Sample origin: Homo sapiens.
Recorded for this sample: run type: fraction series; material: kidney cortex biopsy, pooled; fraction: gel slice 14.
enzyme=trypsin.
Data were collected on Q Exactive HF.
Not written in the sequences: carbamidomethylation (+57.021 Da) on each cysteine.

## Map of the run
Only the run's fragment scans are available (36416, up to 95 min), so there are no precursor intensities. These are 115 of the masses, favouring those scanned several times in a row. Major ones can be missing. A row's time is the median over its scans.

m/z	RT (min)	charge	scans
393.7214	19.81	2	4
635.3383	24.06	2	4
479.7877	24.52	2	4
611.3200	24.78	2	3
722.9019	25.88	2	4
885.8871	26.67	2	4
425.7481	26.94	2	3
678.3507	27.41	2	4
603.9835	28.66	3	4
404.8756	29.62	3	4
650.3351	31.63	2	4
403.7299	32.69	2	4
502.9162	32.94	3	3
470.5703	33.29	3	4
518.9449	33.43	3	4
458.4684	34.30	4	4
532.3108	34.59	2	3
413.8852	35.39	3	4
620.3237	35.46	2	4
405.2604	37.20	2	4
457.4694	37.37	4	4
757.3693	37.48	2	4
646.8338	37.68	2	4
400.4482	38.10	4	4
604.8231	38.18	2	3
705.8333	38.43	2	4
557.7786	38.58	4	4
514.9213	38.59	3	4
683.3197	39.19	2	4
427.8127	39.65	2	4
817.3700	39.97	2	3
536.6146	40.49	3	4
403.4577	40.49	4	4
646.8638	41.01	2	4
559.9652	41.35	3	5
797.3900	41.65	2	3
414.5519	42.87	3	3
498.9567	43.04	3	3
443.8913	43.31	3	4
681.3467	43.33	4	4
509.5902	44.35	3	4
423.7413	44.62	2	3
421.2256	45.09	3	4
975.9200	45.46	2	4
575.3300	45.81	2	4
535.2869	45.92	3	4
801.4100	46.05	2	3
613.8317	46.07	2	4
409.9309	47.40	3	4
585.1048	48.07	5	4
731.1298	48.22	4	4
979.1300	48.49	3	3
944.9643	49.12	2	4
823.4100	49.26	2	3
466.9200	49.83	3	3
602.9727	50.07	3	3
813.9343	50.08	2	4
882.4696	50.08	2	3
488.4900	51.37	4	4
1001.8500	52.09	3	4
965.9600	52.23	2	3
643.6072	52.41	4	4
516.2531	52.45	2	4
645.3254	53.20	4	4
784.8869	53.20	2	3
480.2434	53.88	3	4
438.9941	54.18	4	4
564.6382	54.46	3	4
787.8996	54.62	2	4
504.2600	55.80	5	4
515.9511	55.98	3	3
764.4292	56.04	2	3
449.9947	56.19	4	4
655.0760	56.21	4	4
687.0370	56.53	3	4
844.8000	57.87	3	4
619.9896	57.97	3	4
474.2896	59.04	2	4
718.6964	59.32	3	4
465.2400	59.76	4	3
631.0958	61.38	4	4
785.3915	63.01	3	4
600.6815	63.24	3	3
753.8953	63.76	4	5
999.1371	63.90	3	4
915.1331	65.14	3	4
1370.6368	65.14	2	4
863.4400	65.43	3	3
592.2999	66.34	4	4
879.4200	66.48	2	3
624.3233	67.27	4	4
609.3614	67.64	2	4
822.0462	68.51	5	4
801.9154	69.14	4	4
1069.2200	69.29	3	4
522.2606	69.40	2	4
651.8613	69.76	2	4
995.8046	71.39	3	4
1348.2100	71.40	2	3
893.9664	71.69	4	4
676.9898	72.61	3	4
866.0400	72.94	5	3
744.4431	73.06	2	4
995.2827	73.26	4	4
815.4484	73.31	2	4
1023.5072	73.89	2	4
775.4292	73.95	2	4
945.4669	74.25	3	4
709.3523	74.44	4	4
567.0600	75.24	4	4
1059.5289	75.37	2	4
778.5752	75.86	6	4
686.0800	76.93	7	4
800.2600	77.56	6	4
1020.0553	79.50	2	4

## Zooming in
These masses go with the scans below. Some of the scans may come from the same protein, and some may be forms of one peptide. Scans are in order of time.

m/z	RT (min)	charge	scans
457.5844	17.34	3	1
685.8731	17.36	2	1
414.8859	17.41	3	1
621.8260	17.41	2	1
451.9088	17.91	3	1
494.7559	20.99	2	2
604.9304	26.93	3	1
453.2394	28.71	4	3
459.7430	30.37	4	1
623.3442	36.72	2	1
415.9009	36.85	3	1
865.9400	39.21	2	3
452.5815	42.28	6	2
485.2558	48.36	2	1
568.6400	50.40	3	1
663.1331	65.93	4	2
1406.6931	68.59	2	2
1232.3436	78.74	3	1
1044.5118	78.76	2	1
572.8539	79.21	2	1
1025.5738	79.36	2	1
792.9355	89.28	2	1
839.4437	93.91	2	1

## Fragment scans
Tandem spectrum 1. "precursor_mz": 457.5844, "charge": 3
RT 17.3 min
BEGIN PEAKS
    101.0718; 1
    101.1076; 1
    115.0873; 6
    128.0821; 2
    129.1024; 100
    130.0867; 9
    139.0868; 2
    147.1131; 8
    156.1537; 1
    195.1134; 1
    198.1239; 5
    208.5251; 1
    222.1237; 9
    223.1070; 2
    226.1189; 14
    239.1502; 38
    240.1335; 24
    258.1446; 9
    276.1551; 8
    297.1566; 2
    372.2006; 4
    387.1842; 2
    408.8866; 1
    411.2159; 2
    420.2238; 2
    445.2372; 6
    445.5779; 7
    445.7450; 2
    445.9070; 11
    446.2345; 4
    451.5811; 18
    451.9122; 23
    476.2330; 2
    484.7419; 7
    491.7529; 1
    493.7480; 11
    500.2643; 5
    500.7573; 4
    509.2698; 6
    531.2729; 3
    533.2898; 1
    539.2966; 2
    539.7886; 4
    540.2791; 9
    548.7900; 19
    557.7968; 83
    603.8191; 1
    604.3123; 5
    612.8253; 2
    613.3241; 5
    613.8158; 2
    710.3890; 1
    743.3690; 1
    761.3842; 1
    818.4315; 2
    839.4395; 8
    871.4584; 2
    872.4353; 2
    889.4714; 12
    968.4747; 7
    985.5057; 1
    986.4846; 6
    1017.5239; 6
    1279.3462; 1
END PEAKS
Best match: QKPQAERKEEK
How sure: 99%
Peak annotations:
| m/z | ion |
|---|---|
| 129.1024 | y1-H2O |
| 557.7968 | y9++ |
| 239.1502 | b2-H2O |
| 240.1335 | b2-NH3 |
| 451.9122 | p-NH3+++ |
| 548.7900 | y9-H2O++ |
| 451.5811 | p-H2O+++ |
| 226.1189 | int. PQ |
| 889.4714 | y7 |
| 130.0867 | y1-NH3 |
| 258.1446 | y2-H2O |
| 147.1131 | y1 |
| 276.1551 | y2 |
| 1017.5239 | y8 |
| 509.2698 | y8++ |
| 445.2372 | y7++ |
| 198.1239 | int. PQ-CO |
| 604.3123 | b10-NH3++ |
| 500.2643 | y8-H2O++ |
| 613.3241 | y10-NH3++ |
| 372.2006 | y9+++ |
| 539.7886 | b9-NH3++ |
| 500.7573 | y8-NH3++ |
| 612.8253 | b10++ |
| 539.2966 | b9-H2O++ |
| 411.2159 | b7-NH3++ |
| 871.4584 | y7-H2O |
| 297.1566 | int. PQA |
| 818.4315 | y6 |
| 872.4353 | y7-NH3 |
| 387.1842 | y3-H2O |
| 603.8191 | b10-H2O++ |
| 533.2898 | y4 |
| 710.3890 | int. PQAERK |
| 101.1076 | imm K |
| 101.0718 | a1 |

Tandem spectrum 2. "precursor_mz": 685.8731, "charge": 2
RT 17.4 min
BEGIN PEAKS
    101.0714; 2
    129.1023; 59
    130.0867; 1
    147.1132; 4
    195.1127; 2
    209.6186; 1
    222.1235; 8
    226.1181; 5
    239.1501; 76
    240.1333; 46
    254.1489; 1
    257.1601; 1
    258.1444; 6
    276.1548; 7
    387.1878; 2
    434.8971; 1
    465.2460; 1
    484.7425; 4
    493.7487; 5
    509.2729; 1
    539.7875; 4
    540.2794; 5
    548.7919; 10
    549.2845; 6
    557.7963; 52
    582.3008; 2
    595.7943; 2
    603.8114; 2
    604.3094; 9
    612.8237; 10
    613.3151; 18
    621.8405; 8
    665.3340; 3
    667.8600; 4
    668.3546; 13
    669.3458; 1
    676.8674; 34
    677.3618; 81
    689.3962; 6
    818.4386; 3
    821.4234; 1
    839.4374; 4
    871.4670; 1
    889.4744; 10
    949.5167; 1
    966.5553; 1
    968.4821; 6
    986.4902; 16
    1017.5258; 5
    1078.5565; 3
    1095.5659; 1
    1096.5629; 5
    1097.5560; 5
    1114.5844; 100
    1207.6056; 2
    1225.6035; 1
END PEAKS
The same neutral mass as scan 1, in a different charge state and at about the same time. Shared peaks include that scan's b10++, y1, y2, y6, y7, y8, y8++ and y9++.
Best match: QKPQAERKEEK
How sure: 99%
Peak annotations:
| m/z | ion |
|---|---|
| 1114.5844 | y9 |
| 677.3618 | p-NH3++ |
| 239.1501 | b2-H2O |
| 129.1023 | y1-H2O |
| 557.7963 | y9++ |
| 240.1333 | b2-NH3 |
| 676.8674 | p-H2O++ |
| 612.8237 | b10++ |
| 548.7919 | y9-H2O++ |
| 889.4744 | y7 |
| 604.3094 | b10-NH3++ |
| 621.8405 | y10++ |
| 276.1548 | y2 |
| 549.2845 | y9-NH3++ |
| 258.1444 | y2-H2O |
| 689.3962 | y5 |
| 226.1181 | int. PQ |
| 1097.5560 | y9-NH3 |
| 1017.5258 | y8 |
| 1096.5629 | y9-H2O |
| 539.7875 | b9-NH3++ |
| 147.1132 | y1 |
| 1078.5565 | b9-NH3 |
| 818.4386 | y6 |
| 665.3340 | b6-NH3 |
| 387.1878 | y3-H2O |
| 603.8114 | b10-H2O++ |
| 582.3008 | int. PQAER |
| 101.0714 | a1 |
| 1207.6056 | b10-NH3 |
| 949.5167 | b8-NH3 |
| 130.0867 | y1-NH3 |
| 257.1601 | b2 |
| 465.2460 | b4-NH3 |
| 509.2729 | y8++ |
| 821.4234 | b7-NH3 |
| 966.5553 | b8 |
| 871.4670 | y7-H2O |

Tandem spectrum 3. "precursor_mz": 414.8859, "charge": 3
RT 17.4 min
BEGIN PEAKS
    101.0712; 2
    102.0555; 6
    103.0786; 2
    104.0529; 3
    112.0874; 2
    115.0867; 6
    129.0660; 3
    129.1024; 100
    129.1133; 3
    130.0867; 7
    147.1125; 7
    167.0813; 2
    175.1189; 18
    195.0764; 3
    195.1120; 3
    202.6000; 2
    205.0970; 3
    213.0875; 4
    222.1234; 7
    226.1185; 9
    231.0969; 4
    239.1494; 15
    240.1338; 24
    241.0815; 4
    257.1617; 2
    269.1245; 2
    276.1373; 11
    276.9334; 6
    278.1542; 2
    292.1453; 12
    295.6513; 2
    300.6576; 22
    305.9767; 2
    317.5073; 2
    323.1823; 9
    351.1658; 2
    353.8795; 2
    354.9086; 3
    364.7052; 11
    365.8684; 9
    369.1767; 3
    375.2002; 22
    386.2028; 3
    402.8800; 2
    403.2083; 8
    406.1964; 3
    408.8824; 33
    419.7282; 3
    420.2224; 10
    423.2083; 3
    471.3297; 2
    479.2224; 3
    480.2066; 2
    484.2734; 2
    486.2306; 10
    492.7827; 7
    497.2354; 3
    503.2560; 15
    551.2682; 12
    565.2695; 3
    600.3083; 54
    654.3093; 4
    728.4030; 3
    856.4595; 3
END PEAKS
Best match: EEKQKPQAER
How sure: 99%
Peak annotations:
| m/z | ion |
|---|---|
| 600.3083 | y5 |
| 408.8824 | p-H2O+++ |
| 375.2002 | y3 |
| 300.6576 | y5++ |
| 175.1189 | y1 |
| 503.2560 | y4 |
| 292.1453 | y5-NH3++ |
| 364.7052 | y6++ |
| 486.2306 | y4-NH3 |
| 420.2224 | y7-NH3++ |
| 226.1185 | int. PQ |
| 492.7827 | y8++ |
| 102.0555 | a1 |
| 231.0969 | a2 |
| 241.0815 | b2-H2O |
| 129.1133 | imm R |
| 386.2028 | int. EKQ |
| 497.2354 | b4-H2O |
| 369.1767 | b3-H2O |
| 856.4595 | y7 |
| 728.4030 | y6 |
| 419.7282 | y7-H2O++ |
| 101.0712 | imm Q |
| 112.0874 | imm R-NH3 |
| 484.2734 | y8-NH3++ |
| 257.1617 | int. KQ |

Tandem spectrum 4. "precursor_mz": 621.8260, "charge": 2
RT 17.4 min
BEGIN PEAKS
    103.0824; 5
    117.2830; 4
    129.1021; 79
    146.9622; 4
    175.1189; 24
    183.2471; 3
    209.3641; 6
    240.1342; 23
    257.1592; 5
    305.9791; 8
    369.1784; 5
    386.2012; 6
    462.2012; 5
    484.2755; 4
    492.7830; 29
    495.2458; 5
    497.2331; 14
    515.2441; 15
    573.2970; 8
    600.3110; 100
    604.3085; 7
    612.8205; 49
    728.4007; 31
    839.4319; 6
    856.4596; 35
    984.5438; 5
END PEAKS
Same neutral mass as scan 3, at another charge and at about the same time. Shared peaks include that scan's y1, y5, y6, y7 and y8++.
Best match: EEKQKPQAER
How sure: 99%
Peak annotations:
| m/z | ion |
|---|---|
| 600.3110 | y5 |
| 612.8205 | p-H2O++ |
| 856.4596 | y7 |
| 728.4007 | y6 |
| 492.7830 | y8++ |
| 175.1189 | y1 |
| 515.2441 | b4 |
| 497.2331 | b4-H2O |
| 839.4319 | y7-NH3 |
| 386.2012 | int. EKQ |
| 984.5438 | y8 |
| 369.1784 | b3-H2O |
| 257.1592 | int. KQ |
| 484.2755 | y8-NH3++ |

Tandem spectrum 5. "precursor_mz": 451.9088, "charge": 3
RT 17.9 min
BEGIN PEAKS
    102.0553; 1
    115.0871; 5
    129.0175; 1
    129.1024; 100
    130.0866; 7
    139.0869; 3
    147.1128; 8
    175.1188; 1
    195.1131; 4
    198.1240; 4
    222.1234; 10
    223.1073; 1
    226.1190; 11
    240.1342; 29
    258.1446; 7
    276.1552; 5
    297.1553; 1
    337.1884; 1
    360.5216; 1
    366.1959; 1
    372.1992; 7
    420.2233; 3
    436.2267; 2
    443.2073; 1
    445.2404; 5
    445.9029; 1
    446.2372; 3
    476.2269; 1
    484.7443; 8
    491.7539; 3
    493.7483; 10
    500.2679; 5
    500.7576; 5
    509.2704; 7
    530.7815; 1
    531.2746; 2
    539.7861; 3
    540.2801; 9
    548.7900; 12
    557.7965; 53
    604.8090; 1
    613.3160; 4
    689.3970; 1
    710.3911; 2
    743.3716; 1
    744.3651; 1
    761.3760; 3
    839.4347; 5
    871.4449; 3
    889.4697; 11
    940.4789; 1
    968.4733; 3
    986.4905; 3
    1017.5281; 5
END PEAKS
Compared with scan 1, the neutral mass is about 17.03 Da lighter. The peaks in common include scan 1's y1, y2, y7, y7++, y8, y8++, y9++ and y9+++.
Best match: [Gln->pyro-Glu]-QKPQAERKEEK
How sure: 99%
Peak annotations:
| m/z | ion |
|---|---|
| 129.1024 | y1-H2O |
| 557.7965 | y9++ |
| 240.1342 | b2 |
| 548.7900 | y9-H2O++ |
| 889.4697 | y7 |
| 226.1190 | int. PQ |
| 222.1234 | b2-H2O |
| 147.1128 | y1 |
| 130.0866 | y1-NH3 |
| 258.1446 | y2-H2O |
| 509.2704 | y8++ |
| 372.1992 | y9+++ |
| 500.7576 | y8-NH3++ |
| 445.2404 | y7++ |
| 276.1552 | y2 |
| 1017.5281 | y8 |
| 500.2679 | y8-H2O++ |
| 198.1240 | int. PQ-CO |
| 446.2372 | p-NH3+++ |
| 539.7861 | b9++ |
| 710.3911 | int. PQAERK |
| 531.2746 | b9-NH3++ |
| 689.3970 | y5 |
| 530.7815 | b9-H2O++ |
| 297.1553 | int. PQA |
| 223.1073 | b2-NH3 |
| 337.1884 | b3 |
| 102.0553 | imm E |
| 445.9029 | p-H2O+++ |

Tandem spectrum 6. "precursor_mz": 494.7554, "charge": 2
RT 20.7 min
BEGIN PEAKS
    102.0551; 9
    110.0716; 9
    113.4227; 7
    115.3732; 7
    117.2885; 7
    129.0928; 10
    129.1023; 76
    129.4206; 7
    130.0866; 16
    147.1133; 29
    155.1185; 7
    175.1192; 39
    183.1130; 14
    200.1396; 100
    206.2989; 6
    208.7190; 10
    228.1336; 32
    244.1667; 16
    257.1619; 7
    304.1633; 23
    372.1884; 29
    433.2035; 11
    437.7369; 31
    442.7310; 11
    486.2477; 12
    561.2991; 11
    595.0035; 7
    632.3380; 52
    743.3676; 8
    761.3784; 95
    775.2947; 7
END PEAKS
Best match: NLEAKEER
How sure: 99%
Peak annotations:
| m/z | ion |
|---|---|
| 200.1396 | a2 |
| 761.3784 | y6 |
| 632.3380 | y5 |
| 175.1192 | y1 |
| 228.1336 | b2 |
| 437.7369 | y7++ |
| 372.1884 | y6-H2O++ |
| 304.1633 | y2 |
| 486.2477 | p-NH3++ |
| 433.2035 | y3 |
| 561.2991 | y4 |
| 102.0551 | imm E |
| 743.3676 | y6-H2O |

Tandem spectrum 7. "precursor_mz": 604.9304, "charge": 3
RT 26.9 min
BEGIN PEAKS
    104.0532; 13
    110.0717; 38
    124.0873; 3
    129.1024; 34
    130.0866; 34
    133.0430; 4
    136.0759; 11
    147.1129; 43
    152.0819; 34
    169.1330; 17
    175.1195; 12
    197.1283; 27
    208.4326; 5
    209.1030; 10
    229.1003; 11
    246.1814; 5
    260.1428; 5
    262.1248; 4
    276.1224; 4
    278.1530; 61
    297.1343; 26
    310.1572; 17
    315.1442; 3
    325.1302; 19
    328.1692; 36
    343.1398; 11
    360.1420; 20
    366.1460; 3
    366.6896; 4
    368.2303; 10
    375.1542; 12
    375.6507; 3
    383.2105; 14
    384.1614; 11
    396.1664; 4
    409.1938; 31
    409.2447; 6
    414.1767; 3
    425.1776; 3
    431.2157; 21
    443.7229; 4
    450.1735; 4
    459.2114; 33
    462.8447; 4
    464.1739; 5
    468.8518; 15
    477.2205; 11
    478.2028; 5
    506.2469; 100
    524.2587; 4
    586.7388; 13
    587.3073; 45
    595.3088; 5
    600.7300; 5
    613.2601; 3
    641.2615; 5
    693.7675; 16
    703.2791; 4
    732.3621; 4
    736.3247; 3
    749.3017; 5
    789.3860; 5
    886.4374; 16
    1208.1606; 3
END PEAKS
Best match: [Acetyl]-HYAHTDCPGHADYVK
How sure: 75%
Peak annotations:
| m/z | ion |
|---|---|
| 147.1129 | y1 |
| 110.0717 | imm H |
| 152.0819 | a1 |
| 130.0866 | y1-NH3 |
| 129.1024 | y1-H2O |
| 325.1302 | b2-H2O |
| 693.7675 | b12-H2O++ |
| 886.4374 | y8 |
| 375.1542 | b6-H2O++ |
| 384.1614 | b6++ |
| 343.1398 | b2 |
| 136.0759 | imm Y |
| 409.2447 | y3 |
| 246.1814 | y2 |
| 464.1739 | b7++ |
| 600.7300 | b10-H2O++ |
| 478.2028 | int. PGHAD |
| 789.3860 | y7 |
| 595.3088 | y5 |
| 749.3017 | b6-H2O |
| 366.6896 | y6++ |
| 443.7229 | y8++ |
| 133.0430 | imm C(cam) |
| 396.1664 | b3-H2O |
| 732.3621 | y6 |
| 276.1224 | b4++ |
| 414.1767 | b3 |
| 425.1776 | int. AHTD |
| 315.1442 | a2 |

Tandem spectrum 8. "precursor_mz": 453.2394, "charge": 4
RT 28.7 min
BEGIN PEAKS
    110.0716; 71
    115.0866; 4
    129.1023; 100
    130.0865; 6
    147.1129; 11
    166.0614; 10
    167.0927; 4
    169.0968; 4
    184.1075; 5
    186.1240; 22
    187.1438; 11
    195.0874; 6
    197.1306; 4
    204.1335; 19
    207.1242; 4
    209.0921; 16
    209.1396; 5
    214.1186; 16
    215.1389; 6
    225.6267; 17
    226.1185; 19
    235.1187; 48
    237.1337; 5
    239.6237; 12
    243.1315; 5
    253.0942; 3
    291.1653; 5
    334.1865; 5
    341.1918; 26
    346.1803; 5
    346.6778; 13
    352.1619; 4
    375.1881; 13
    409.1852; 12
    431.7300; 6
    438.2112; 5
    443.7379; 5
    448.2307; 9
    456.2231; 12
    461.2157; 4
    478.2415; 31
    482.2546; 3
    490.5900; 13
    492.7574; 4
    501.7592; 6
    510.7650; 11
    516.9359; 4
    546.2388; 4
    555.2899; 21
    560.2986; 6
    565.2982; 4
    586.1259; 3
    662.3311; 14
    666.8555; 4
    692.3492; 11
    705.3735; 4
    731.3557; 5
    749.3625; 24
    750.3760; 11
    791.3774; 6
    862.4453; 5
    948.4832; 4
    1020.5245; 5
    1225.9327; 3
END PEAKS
Best match: DKPHVNVGTIGHVDHGK
How sure: 99%
Peak annotations:
| m/z | ion |
|---|---|
| 129.1023 | y1-H2O |
| 110.0716 | imm H |
| 235.1187 | int. PH |
| 478.2415 | b4 |
| 341.1918 | y3 |
| 749.3625 | y7 |
| 186.1240 | y2-H2O |
| 555.2899 | y5 |
| 226.1185 | b2-H2O |
| 204.1335 | y2 |
| 214.1186 | int. VN |
| 346.6778 | y6++ |
| 375.1881 | y7++ |
| 490.5900 | b14+++ |
| 239.6237 | b4++ |
| 456.2231 | y4 |
| 409.1852 | int. GHVD |
| 187.1438 | int. TI-CO |
| 510.7650 | y10++ |
| 692.3492 | y6 |
| 147.1129 | y1 |
| 448.2307 | int. PHVN |
| 560.2986 | y11++ |
| 195.0874 | int. GH |
| 501.7592 | y10-H2O++ |
| 431.7300 | y8++ |
| 215.1389 | int. TI |
| 130.0865 | y1-NH3 |
| 237.1337 | int. HV |
| 731.3557 | y7-H2O |
| 346.1803 | b6++ |
| 1020.5245 | y10 |
| 438.2112 | y4-H2O |
| 334.1865 | int. PHV |
| 209.1396 | int. HV-CO |
| 862.4453 | y8 |
| 666.8555 | y13++ |
| 352.1619 | int. HVD |
| 167.0927 | int. GH-CO |
| 461.2157 | b4-NH3 |
| 948.4832 | b9 |
| 197.1306 | int. TI-H2O |
| 207.1242 | int. PH-CO |
| 253.0942 | int. DH |
| 482.2546 | y9++ |

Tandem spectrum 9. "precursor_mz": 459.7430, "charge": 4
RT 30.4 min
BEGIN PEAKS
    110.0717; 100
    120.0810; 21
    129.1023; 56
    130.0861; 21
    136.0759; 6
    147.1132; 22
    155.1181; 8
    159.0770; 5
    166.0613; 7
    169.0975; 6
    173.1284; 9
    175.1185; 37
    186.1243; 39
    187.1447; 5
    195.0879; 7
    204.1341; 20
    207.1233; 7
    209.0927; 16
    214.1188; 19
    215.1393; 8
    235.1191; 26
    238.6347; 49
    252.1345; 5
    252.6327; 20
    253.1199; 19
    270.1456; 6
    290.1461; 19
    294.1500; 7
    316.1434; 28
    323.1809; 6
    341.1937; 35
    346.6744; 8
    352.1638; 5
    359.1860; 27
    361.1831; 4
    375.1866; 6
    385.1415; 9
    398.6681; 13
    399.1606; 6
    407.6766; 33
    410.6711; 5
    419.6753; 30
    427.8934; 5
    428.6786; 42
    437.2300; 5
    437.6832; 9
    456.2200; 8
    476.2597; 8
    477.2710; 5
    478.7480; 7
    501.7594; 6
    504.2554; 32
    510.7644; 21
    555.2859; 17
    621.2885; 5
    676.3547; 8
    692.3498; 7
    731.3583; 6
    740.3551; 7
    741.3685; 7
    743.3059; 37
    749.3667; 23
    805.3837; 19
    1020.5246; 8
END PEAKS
Compared with scan 8, the neutral mass is about 26.01 Da heavier. The peaks in common include that scan's y4, y5, y6, y6++, y7, y7++, y10 and y10++. Shifted by that mass, divided by the ion's charge: scan 8's b4 to 504.2554, b4++ to 252.6327, b6++ to 359.1860.
Best match: [Delta:H(2)C(2)]-DKPHVNVGTIGHVDHGK
How sure: 85%
Peak annotations:
| m/z | ion |
|---|---|
| 110.0717 | imm H |
| 129.1023 | y1-H2O |
| 186.1243 | y2-H2O |
| 341.1937 | y3 |
| 504.2554 | b4 |
| 359.1860 | b6++ |
| 235.1191 | int. PH |
| 749.3667 | y7 |
| 147.1132 | y1 |
| 130.0861 | y1-NH3 |
| 510.7644 | y10++ |
| 204.1341 | y2 |
| 252.6327 | b4++ |
| 214.1188 | int. VN |
| 253.1199 | b2-NH3 |
| 555.2859 | y5 |
| 346.6744 | y6++ |
| 456.2200 | y4 |
| 1020.5246 | y10 |
| 476.2597 | a4 |
| 215.1393 | int. TI |
| 478.7480 | b9-H2O++ |
| 195.0879 | int. GH |
| 207.1233 | int. PH-CO |
| 692.3498 | y6 |
| 270.1456 | b2 |
| 323.1809 | y3-H2O |
| 375.1866 | y7++ |
| 731.3583 | y7-H2O |
| 501.7594 | y10-H2O++ |
| 437.2300 | b8++ |
| 187.1447 | int. TI-CO |
| 252.1345 | b2-H2O |
| 427.8934 | b12+++ |
| 352.1638 | int. HVD |
| 159.0770 | int. GT |

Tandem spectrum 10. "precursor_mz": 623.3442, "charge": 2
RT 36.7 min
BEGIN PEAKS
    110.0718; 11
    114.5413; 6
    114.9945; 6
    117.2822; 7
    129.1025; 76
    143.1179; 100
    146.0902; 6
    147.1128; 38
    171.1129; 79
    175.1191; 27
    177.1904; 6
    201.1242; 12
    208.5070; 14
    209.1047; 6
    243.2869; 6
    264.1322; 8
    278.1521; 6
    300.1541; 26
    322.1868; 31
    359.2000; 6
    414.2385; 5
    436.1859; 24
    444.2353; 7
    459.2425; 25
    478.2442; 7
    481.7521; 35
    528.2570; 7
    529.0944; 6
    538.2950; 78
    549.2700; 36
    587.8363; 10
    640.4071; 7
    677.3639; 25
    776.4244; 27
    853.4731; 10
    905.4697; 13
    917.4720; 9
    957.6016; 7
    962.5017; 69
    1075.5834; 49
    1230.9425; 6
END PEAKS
Best match: AVLGEVKLCEK
How sure: 90%
Peak annotations:
| m/z | ion |
|---|---|
| 143.1179 | a2 |
| 171.1129 | b2 |
| 538.2950 | y9++ |
| 129.1025 | y1-H2O |
| 962.5017 | y8 |
| 1075.5834 | y9 |
| 147.1128 | y1 |
| 549.2700 | y4 |
| 481.7521 | y8++ |
| 300.1541 | int. LGE |
| 677.3639 | y5 |
| 436.1859 | y3 |
| 905.4697 | y7 |
| 444.2353 | y7-H2O++ |

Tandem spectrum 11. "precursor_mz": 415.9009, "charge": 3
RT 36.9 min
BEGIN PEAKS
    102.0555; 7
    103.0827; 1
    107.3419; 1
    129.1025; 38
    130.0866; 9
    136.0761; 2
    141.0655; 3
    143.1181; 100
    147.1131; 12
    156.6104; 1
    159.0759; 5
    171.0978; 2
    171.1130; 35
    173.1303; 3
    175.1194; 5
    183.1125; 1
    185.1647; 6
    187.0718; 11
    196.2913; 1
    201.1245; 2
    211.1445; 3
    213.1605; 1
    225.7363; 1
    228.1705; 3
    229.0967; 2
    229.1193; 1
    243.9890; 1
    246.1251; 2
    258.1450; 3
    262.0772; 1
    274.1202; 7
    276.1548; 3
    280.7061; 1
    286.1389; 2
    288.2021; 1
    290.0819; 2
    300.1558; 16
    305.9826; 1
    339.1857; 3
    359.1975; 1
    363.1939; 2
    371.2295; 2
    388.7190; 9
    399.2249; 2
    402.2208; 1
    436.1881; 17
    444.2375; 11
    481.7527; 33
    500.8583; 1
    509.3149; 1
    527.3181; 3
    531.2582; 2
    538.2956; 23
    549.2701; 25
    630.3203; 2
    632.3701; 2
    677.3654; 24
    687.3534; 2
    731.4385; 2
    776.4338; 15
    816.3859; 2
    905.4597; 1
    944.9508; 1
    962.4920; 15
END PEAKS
Same neutral mass as scan 10, in a different charge state and at about the same time. Recurring here: scan 10's b2, y1, y3, y4, y5, y8, y8++ and y9++.
Best match: AVLGEVKLCEK
How sure: 99%
Peak annotations:
| m/z | ion |
|---|---|
| 143.1181 | a2 |
| 129.1025 | y1-H2O |
| 171.1130 | b2 |
| 481.7527 | y8++ |
| 549.2701 | y4 |
| 677.3654 | y5 |
| 538.2956 | y9++ |
| 436.1881 | y3 |
| 300.1558 | int. LGE |
| 962.4920 | y8 |
| 776.4338 | y6 |
| 147.1131 | y1 |
| 187.0718 | int. GE |
| 444.2375 | y7-H2O++ |
| 388.7190 | y6++ |
| 130.0866 | y1-NH3 |
| 102.0555 | imm E |
| 274.1202 | int. LC |
| 185.1647 | int. VL-CO |
| 159.0759 | int. GE-CO |
| 339.1857 | y5++ |
| 276.1548 | y2 |
| 258.1450 | y2-H2O |
| 228.1705 | int. VK |
| 531.2582 | y4-H2O |
| 399.2249 | int. VLGE |
| 286.1389 | int. GEV |
| 290.0819 | int. CE |
| 201.1245 | int. EV-CO |
| 246.1251 | int. LC-CO |
| 229.1193 | int. EV |
| 213.1605 | int. VL |
| 359.1975 | y9+++ |

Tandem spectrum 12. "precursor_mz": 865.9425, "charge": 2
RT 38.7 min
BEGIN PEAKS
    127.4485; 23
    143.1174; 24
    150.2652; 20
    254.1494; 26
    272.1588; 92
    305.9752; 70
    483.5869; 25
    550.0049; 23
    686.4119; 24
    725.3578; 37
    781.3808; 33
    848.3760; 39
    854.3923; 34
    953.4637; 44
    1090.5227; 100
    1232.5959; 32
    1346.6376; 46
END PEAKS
Best match: no reliable match

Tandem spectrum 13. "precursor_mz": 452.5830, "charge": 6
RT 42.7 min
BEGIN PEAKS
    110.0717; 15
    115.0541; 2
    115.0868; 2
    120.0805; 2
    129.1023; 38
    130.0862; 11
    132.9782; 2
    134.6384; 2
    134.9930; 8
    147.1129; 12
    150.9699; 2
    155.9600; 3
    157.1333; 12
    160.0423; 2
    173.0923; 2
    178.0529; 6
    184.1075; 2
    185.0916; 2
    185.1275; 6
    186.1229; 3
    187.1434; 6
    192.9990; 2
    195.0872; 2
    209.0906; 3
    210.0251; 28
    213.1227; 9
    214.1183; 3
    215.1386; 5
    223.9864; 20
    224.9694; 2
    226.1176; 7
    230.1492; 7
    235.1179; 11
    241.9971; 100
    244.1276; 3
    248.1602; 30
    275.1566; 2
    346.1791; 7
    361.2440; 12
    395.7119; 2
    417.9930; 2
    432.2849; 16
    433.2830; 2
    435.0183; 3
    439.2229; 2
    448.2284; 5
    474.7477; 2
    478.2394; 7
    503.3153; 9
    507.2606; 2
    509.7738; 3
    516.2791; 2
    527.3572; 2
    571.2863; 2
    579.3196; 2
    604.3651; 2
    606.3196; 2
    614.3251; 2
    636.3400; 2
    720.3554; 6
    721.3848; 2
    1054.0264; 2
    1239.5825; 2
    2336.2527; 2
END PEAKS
Compared with scan 8, the neutral mass is about 900.53 Da heavier. The peaks in common include that scan's b4, b6++ and y1.
Best match: DKPHVNVGTIGHVDHGKTTLTAAITK
How sure: 90%
Peak annotations:
| m/z | ion |
|---|---|
| 129.1023 | y1-H2O |
| 248.1602 | y2 |
| 432.2849 | y4 |
| 110.0717 | imm H |
| 147.1129 | y1 |
| 361.2440 | y3 |
| 130.0862 | y1-NH3 |
| 503.3153 | y5 |
| 226.1176 | b2-H2O |
| 346.1791 | b6++ |
| 230.1492 | y2-H2O |
| 478.2394 | b4 |
| 448.2284 | int. PHVN |
| 244.1276 | b2 |
| 395.7119 | b7++ |
| 604.3651 | y6 |
| 474.7477 | b9++ |

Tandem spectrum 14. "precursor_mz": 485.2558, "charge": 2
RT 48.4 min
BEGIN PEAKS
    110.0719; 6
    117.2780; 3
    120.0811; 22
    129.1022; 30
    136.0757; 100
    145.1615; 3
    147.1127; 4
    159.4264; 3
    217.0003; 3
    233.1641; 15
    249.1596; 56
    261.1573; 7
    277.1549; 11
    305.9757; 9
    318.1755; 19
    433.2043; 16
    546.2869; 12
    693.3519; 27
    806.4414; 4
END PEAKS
Best match: YIFDNVAK
How sure: 85%
Peak annotations:
| m/z | ion |
|---|---|
| 136.0757 | imm Y |
| 249.1596 | a2 |
| 129.1022 | y1-H2O |
| 693.3519 | y6 |
| 120.0811 | imm F |
| 233.1641 | int. IF-CO |
| 546.2869 | y5 |
| 277.1549 | b2 |
| 261.1573 | int. IF |
| 147.1127 | y1 |
| 806.4414 | y7 |

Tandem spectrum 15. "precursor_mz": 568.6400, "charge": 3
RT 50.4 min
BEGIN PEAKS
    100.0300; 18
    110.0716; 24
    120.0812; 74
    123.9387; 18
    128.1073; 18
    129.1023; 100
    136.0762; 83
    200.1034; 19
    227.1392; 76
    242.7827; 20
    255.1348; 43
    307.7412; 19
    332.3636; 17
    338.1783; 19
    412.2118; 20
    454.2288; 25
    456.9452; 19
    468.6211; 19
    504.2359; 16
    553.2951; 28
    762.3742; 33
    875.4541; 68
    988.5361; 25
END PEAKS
Best match: [Delta:H(2)C(2)]-VEAQVYILSKEEGGR
How sure: 85%
Peak annotations:
| m/z | ion |
|---|---|
| 136.0762 | imm Y |
| 227.1392 | a2 |
| 875.4541 | y8 |
| 255.1348 | b2 |
| 762.3742 | y7 |
| 553.2951 | b5 |
| 454.2288 | b4 |
| 988.5361 | y9 |
| 200.1034 | int. AQ |
| 338.1783 | y6++ |

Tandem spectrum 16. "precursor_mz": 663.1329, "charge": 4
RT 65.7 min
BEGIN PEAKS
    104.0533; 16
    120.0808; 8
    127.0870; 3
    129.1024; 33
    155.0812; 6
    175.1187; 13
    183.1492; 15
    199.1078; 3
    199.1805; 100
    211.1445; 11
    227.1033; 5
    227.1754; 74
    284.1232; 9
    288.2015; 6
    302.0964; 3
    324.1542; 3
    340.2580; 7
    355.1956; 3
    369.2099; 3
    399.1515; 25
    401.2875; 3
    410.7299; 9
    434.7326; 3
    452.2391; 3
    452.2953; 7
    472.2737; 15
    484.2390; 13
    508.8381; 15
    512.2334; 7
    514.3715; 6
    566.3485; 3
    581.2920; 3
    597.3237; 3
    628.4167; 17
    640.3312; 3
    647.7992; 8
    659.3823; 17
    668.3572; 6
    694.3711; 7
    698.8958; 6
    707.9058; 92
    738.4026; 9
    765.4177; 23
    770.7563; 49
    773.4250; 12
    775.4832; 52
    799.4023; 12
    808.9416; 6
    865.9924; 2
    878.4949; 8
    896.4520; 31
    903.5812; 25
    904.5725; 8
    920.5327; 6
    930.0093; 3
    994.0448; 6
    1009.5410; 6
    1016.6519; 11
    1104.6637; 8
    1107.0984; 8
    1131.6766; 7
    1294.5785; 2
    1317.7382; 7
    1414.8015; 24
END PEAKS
Best match: IILPPEKELAMPGEDLKFNLILR
How sure: 99%
Peak annotations:
| m/z | ion |
|---|---|
| 199.1805 | a2 |
| 707.9058 | y12++ |
| 227.1754 | b2 |
| 775.4832 | y6 |
| 770.7563 | y20+++ |
| 903.5812 | y7 |
| 399.1515 | int. PGED |
| 1414.8015 | y12 |
| 628.4167 | y5 |
| 659.3823 | y11++ |
| 104.0533 | imm M |
| 472.2737 | y12+++ |
| 508.8381 | y8++ |
| 183.1492 | int. LP-CO |
| 175.1187 | y1 |
| 484.2390 | int. PEKE |
| 773.4250 | y13++ |
| 1016.6519 | y8 |
| 211.1445 | int. LP |
| 284.1232 | int. PGE |
| 738.4026 | y19+++ |
| 120.0808 | imm F |
| 1104.6637 | b10 |
| 1107.0984 | y19++ |
| 452.2953 | y7++ |
| 1131.6766 | y9 |
| 340.2580 | b3 |
| 694.3711 | int. PPEKEL |
| 1317.7382 | y11 |
| 512.2334 | int. PGEDL |
| 994.0448 | y17++ |
| 155.0812 | int. PG |
| 668.3572 | int. PEKELA |
| 514.3715 | y4 |
| 698.8958 | y12-H2O++ |
| 288.2015 | y2 |
| 920.5327 | b8 |
| 808.9416 | y14++ |
| 227.1033 | int. PE |
| 324.1542 | int. PPE |
| 355.1956 | int. PEK |
| 401.2875 | y3 |
| 930.0093 | y16++ |
| 566.3485 | y9++ |
| 581.2920 | int. PPEKE |
| 127.0870 | int. PG-CO |
| 302.0964 | int. GED |
| 199.1078 | int. PE-CO |
| 597.3237 | int. PEKEL |
| 640.3312 | int. PGEDLK |

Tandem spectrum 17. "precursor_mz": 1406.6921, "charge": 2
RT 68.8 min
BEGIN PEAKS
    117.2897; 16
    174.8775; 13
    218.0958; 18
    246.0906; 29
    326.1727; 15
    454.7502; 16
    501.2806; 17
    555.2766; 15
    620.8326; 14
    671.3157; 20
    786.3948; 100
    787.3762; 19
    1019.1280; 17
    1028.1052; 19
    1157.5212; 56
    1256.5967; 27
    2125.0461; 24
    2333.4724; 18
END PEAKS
Best match: NMITGTAPLDGCILVVAANDGPMPQTR
How sure: 60%
Peak annotations:
| m/z | ion |
|---|---|
| 786.3948 | b8 |
| 1157.5212 | y11 |
| 246.0906 | b2 |
| 1256.5967 | y12 |
| 671.3157 | b7-H2O |
| 218.0958 | a2 |
| 501.2806 | y4 |
| 326.1727 | int. PLD |

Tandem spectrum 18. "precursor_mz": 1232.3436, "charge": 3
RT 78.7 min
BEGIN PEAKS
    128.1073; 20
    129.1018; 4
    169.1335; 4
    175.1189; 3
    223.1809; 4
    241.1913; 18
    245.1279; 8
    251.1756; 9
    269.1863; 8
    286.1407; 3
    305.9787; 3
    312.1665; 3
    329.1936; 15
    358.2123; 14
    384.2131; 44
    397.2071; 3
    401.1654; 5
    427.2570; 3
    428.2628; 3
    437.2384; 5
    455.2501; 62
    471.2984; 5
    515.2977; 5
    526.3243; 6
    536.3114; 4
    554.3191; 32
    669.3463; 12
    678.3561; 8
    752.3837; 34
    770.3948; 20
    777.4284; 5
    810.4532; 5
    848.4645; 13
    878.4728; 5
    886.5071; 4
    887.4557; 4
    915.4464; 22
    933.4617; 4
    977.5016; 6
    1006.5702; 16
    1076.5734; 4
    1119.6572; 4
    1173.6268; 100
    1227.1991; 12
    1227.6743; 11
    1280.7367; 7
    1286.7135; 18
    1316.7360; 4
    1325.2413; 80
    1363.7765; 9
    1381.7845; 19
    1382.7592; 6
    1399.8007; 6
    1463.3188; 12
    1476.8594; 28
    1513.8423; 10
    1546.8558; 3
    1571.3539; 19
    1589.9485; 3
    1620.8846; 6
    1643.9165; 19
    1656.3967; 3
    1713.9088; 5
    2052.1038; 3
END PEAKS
Best match: [Acetyl]-LLDAVDTYIPVPARDLEKPFLLPVEAVYSVPGR
How sure: 90%
Peak annotations:
| m/z | ion |
|---|---|
| 1173.6268 | y11 |
| 1325.2413 | y24++ |
| 455.2501 | b4 |
| 384.2131 | b3 |
| 752.3837 | b7-H2O |
| 554.3191 | b5 |
| 915.4464 | b8-H2O |
| 770.3948 | b7 |
| 128.1073 | a1 |
| 1571.3539 | y28++ |
| 1381.7845 | y25++ |
| 1643.9165 | y15 |
| 1286.7135 | y12 |
| 241.1913 | a2 |
| 329.1936 | y3 |
| 358.2123 | int. PFL |
| 848.4645 | y8 |
| 669.3463 | b6 |
| 1463.3188 | y26++ |
| 1513.8423 | y27++ |
| 251.1756 | b2-H2O |
| 245.1279 | int. PF |
| 678.3561 | y6 |
| 269.1863 | b2 |
| 977.5016 | y9 |
| 526.3243 | a5 |
| 1620.8846 | y29++ |
| 1382.7592 | y13-NH3 |
| 1399.8007 | y13 |
| 401.1654 | int. DAVD |
| 471.2984 | int. PFLL |
| 515.2977 | y5 |
| 1713.9088 | y31++ |
| 777.4284 | y7 |
| 437.2384 | b4-H2O |
| 1076.5734 | y10 |
| 1316.7360 | y24-NH3++ |
| 536.3114 | b5-H2O |
| 933.4617 | b8 |
| 886.5071 | y16++ |
| 397.2071 | int. PVEA |
| 2052.1038 | b18 |
| 1656.3967 | y30++ |
| 1546.8558 | y14 |
| 428.2628 | y4 |
| 312.1665 | y3-NH3 |
| 427.2570 | a4 |
| 175.1189 | y1 |
| 286.1407 | int. DAV |

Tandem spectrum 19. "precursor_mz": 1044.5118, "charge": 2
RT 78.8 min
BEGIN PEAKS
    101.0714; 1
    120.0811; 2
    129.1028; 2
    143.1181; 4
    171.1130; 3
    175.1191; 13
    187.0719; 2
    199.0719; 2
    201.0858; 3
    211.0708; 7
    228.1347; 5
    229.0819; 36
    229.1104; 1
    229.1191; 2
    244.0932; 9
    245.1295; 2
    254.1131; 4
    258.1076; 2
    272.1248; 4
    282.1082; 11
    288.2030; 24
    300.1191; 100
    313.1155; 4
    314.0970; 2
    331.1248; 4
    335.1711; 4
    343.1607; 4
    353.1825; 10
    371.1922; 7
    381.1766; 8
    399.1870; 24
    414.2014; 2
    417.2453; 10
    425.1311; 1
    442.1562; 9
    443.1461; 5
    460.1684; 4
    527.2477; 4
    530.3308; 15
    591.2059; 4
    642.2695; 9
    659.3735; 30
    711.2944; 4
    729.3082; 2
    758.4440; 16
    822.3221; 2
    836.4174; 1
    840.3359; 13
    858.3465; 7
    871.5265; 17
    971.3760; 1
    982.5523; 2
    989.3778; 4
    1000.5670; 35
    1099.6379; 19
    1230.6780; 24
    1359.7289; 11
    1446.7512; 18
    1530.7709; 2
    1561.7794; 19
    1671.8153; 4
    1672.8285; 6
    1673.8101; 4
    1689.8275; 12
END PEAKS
Best match: [Acetyl]-ADAVQDSEMVELVELEIR
How sure: 80%
Peak annotations:
| m/z | ion |
|---|---|
| 300.1191 | b3 |
| 229.0819 | b2 |
| 1000.5670 | y8 |
| 659.3735 | y5 |
| 399.1870 | b4 |
| 288.2030 | y2 |
| 1230.6780 | y10 |
| 1099.6379 | y9 |
| 1561.7794 | y13 |
| 1446.7512 | y12 |
| 871.5265 | y7 |
| 758.4440 | y6 |
| 530.3308 | y4 |
| 175.1191 | y1 |
| 840.3359 | b8-H2O |
| 1689.8275 | y14 |
| 1359.7289 | y11 |
| 282.1082 | b3-H2O |
| 417.2453 | y3 |
| 642.2695 | b6 |
| 244.0932 | int. QD |
| 381.1766 | b4-H2O |
| 858.3465 | b8 |
| 371.1922 | a4 |
| 211.0708 | b2-H2O |
| 1672.8285 | y14-H2O 13C |
| 228.1347 | int. VQ |
| 331.1248 | int. QDS |
| 527.2477 | b5 |
| 343.1607 | int. VQD |
| 143.1181 | int. AV-CO |
| 460.1684 | int. QDSE |
| 272.1248 | a3 |
| 313.1155 | int. QDS-H2O |
| 1671.8153 | y14-H2O |
| 711.2944 | b7-H2O |
| 201.0858 | a2 |
| 171.1130 | int. AV |
| 414.2014 | int. DAVQ |
| 982.5523 | y8-H2O |
| 229.1191 | int. VE |
| 729.3082 | b7 |
| 187.0719 | int. DA |
| 836.4174 | y14-H2O++ |
| 101.0714 | imm Q |
| 971.3760 | b9-H2O |

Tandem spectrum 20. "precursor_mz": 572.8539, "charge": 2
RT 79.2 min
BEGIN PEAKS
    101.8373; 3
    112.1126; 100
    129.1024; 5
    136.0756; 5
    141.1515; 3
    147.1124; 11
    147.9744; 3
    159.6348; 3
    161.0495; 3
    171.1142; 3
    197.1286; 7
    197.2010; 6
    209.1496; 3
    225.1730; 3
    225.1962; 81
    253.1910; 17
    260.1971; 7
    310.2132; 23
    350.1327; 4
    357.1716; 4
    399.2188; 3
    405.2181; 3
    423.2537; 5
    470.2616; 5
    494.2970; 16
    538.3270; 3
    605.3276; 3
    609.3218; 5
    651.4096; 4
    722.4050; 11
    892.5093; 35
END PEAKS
Best match: [Delta:H(2)C(2)]-ILGLLDAYLK
How sure: 85%
Peak annotations:
| m/z | ion |
|---|---|
| 112.1126 | a1 |
| 225.1962 | a2 |
| 892.5093 | y8 |
| 310.2132 | b3 |
| 253.1910 | b2 |
| 494.2970 | y4 |
| 722.4050 | y6 |
| 147.1124 | y1 |
| 260.1971 | y2 |
| 423.2537 | y3 |
| 136.0756 | imm Y |
| 609.3218 | y5 |
| 129.1024 | y1-H2O |
| 350.1327 | int. DAY |
| 651.4096 | b6 |
| 171.1142 | int. LG |

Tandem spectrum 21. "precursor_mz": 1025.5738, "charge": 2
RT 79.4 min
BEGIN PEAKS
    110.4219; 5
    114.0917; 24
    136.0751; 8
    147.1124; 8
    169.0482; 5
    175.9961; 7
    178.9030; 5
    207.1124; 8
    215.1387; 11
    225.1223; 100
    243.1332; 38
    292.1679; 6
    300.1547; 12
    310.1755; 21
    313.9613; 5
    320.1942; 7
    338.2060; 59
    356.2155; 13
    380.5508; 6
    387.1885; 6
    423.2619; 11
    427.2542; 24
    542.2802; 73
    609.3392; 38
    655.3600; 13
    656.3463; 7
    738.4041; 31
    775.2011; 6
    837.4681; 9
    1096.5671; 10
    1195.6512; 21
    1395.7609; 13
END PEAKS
Best match: [Acetyl]-VTLADITVVCTLLWLYK
How sure: 90%
Peak annotations:
| m/z | ion |
|---|---|
| 225.1223 | b2-H2O |
| 542.2802 | b5 |
| 338.2060 | b3-H2O |
| 609.3392 | y4 |
| 243.1332 | b2 |
| 738.4041 | b7-H2O |
| 427.2542 | b4 |
| 114.0917 | a1 |
| 1195.6512 | y9 |
| 310.1755 | y2 |
| 1395.7609 | y11 |
| 655.3600 | b6 |
| 356.2155 | b3 |
| 300.1547 | int. LAD |
| 215.1387 | a2 |
| 423.2619 | y3 |
| 837.4681 | b8-H2O |
| 147.1124 | y1 |
| 136.0751 | imm Y |

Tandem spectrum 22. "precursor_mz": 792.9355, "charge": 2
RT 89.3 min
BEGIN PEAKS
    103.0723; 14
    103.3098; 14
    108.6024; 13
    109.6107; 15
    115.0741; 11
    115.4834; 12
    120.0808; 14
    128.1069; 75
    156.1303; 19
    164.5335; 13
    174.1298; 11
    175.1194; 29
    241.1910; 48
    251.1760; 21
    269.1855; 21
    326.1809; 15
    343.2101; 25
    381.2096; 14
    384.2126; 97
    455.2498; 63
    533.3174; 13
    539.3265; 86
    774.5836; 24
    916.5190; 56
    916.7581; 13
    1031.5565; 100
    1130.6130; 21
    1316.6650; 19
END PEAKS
Against scan 18, the neutral mass is about 2110.15 Da lighter. Shared peaks include scan 18's b2, b3, b4 and y1.
Best match: [Acetyl]-LLDAVDTYIPVPAR
How sure: 85%
Peak annotations:
| m/z | ion |
|---|---|
| 1031.5565 | y9 |
| 384.2126 | b3 |
| 539.3265 | y5 |
| 128.1069 | a1 |
| 455.2498 | b4 |
| 916.5190 | y8 |
| 241.1910 | a2 |
| 175.1194 | y1 |
| 343.2101 | y3 |
| 269.1855 | b2 |
| 1130.6130 | y10 |
| 251.1760 | b2-H2O |
| 1316.6650 | y12 |
| 326.1809 | y3-NH3 |

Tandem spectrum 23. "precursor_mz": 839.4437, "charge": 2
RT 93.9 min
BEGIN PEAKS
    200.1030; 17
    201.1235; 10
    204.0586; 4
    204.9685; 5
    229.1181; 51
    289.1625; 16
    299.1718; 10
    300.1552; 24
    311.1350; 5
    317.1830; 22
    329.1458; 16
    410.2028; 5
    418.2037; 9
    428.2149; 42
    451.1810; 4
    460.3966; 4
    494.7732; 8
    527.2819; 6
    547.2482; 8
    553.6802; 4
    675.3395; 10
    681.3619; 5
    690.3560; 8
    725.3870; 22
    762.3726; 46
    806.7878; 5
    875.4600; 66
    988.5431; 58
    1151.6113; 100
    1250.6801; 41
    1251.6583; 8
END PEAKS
Against scan 15, the neutral mass is about 26.03 Da lighter. The peaks in common include that scan's y7, y8 and y9. Shifted by that mass: scan 15's b4 to 428.2149, b5 to 527.2819.
Best match: VEAQVYILSKEEGGR
How sure: 99%
Peak annotations:
| m/z | ion |
|---|---|
| 1151.6113 | y10 |
| 875.4600 | y8 |
| 988.5431 | y9 |
| 229.1181 | b2 |
| 762.3726 | y7 |
| 428.2149 | b4 |
| 1250.6801 | y11 |
| 300.1552 | b3 |
| 725.3870 | y13++ |
| 200.1030 | int. AQ |
| 289.1625 | y3 |
| 329.1458 | int. EAQ |
| 675.3395 | y6 |
| 201.1235 | a2 |
| 299.1718 | int. AQV |
| 418.2037 | y4 |
| 547.2482 | y5 |
| 494.7732 | y9++ |
| 527.2819 | b5 |
| 311.1350 | int. EAQ-H2O |
| 410.2028 | b4-H2O |
| 681.3619 | y12-NH3++ |

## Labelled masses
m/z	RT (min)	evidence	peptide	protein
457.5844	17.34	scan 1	QKPQAERKEEK	EEF1G
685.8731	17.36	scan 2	QKPQAERKEEK	EEF1G
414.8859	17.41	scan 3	EEKQKPQAER	EEF1G
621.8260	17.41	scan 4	EEKQKPQAER	EEF1G
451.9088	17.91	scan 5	[Gln->pyro-Glu]-QKPQAERKEEK	EEF1G
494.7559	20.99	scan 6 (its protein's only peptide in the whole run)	NLEAKEER	PPL (rests on one peptide)
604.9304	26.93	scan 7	[Acetyl]-HYAHTDCPGHADYVK (uncertain)	TUFM, if the peptide is right
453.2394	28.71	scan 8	DKPHVNVGTIGHVDHGK	TUFM
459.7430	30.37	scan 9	[Delta:H(2)C(2)]-DKPHVNVGTIGHVDHGK	TUFM
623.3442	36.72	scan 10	AVLGEVKLCEK	EEF1G
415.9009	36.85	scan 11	AVLGEVKLCEK	EEF1G
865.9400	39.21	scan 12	not assigned	-
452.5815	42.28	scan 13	DKPHVNVGTIGHVDHGKTTLTAAITK	TUFM
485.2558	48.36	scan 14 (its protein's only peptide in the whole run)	YIFDNVAK	RCN1 (rests on one peptide)
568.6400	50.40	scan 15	[Delta:H(2)C(2)]-VEAQVYILSKEEGGR	TUFM
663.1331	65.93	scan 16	IILPPEKELAMPGEDLKFNLILR	TUFM
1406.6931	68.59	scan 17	NMITGTAPLDGCILVVAANDGPMPQTR (uncertain)	TUFM, if the peptide is right
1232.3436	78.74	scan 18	[Acetyl]-LLDAVDTYIPVPARDLEKPFLLPVEAVYSVPGR	TUFM
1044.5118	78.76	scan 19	[Acetyl]-ADAVQDSEMVELVELEIR (uncertain)	TUFM, if the peptide is right
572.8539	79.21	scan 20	[Delta:H(2)C(2)]-ILGLLDAYLK	EEF1G
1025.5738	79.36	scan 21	[Acetyl]-VTLADITVVCTLLWLYK	EEF1G
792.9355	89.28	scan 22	[Acetyl]-LLDAVDTYIPVPAR	TUFM
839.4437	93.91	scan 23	VEAQVYILSKEEGGR	TUFM

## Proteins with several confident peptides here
- Scans 1, 2, 3, 4, 5, 10, 11, 20 and 21: 5 peptides of Elongation factor 1-gamma (EEF1G, P26641). These scans cover residues 138-147, 157-173, 202-212 and 239-252 of its 437 residues.
- Scans 8, 9, 13, 15, 16, 18, 22 and 23: 6 peptides of Elongation factor Tu, mitochondrial (TUFM, P49411). These scans cover residues 57-82, 242-274, 355-369 and 392-414 of its 455 residues. Scans 7, 17 and 19 may belong here too.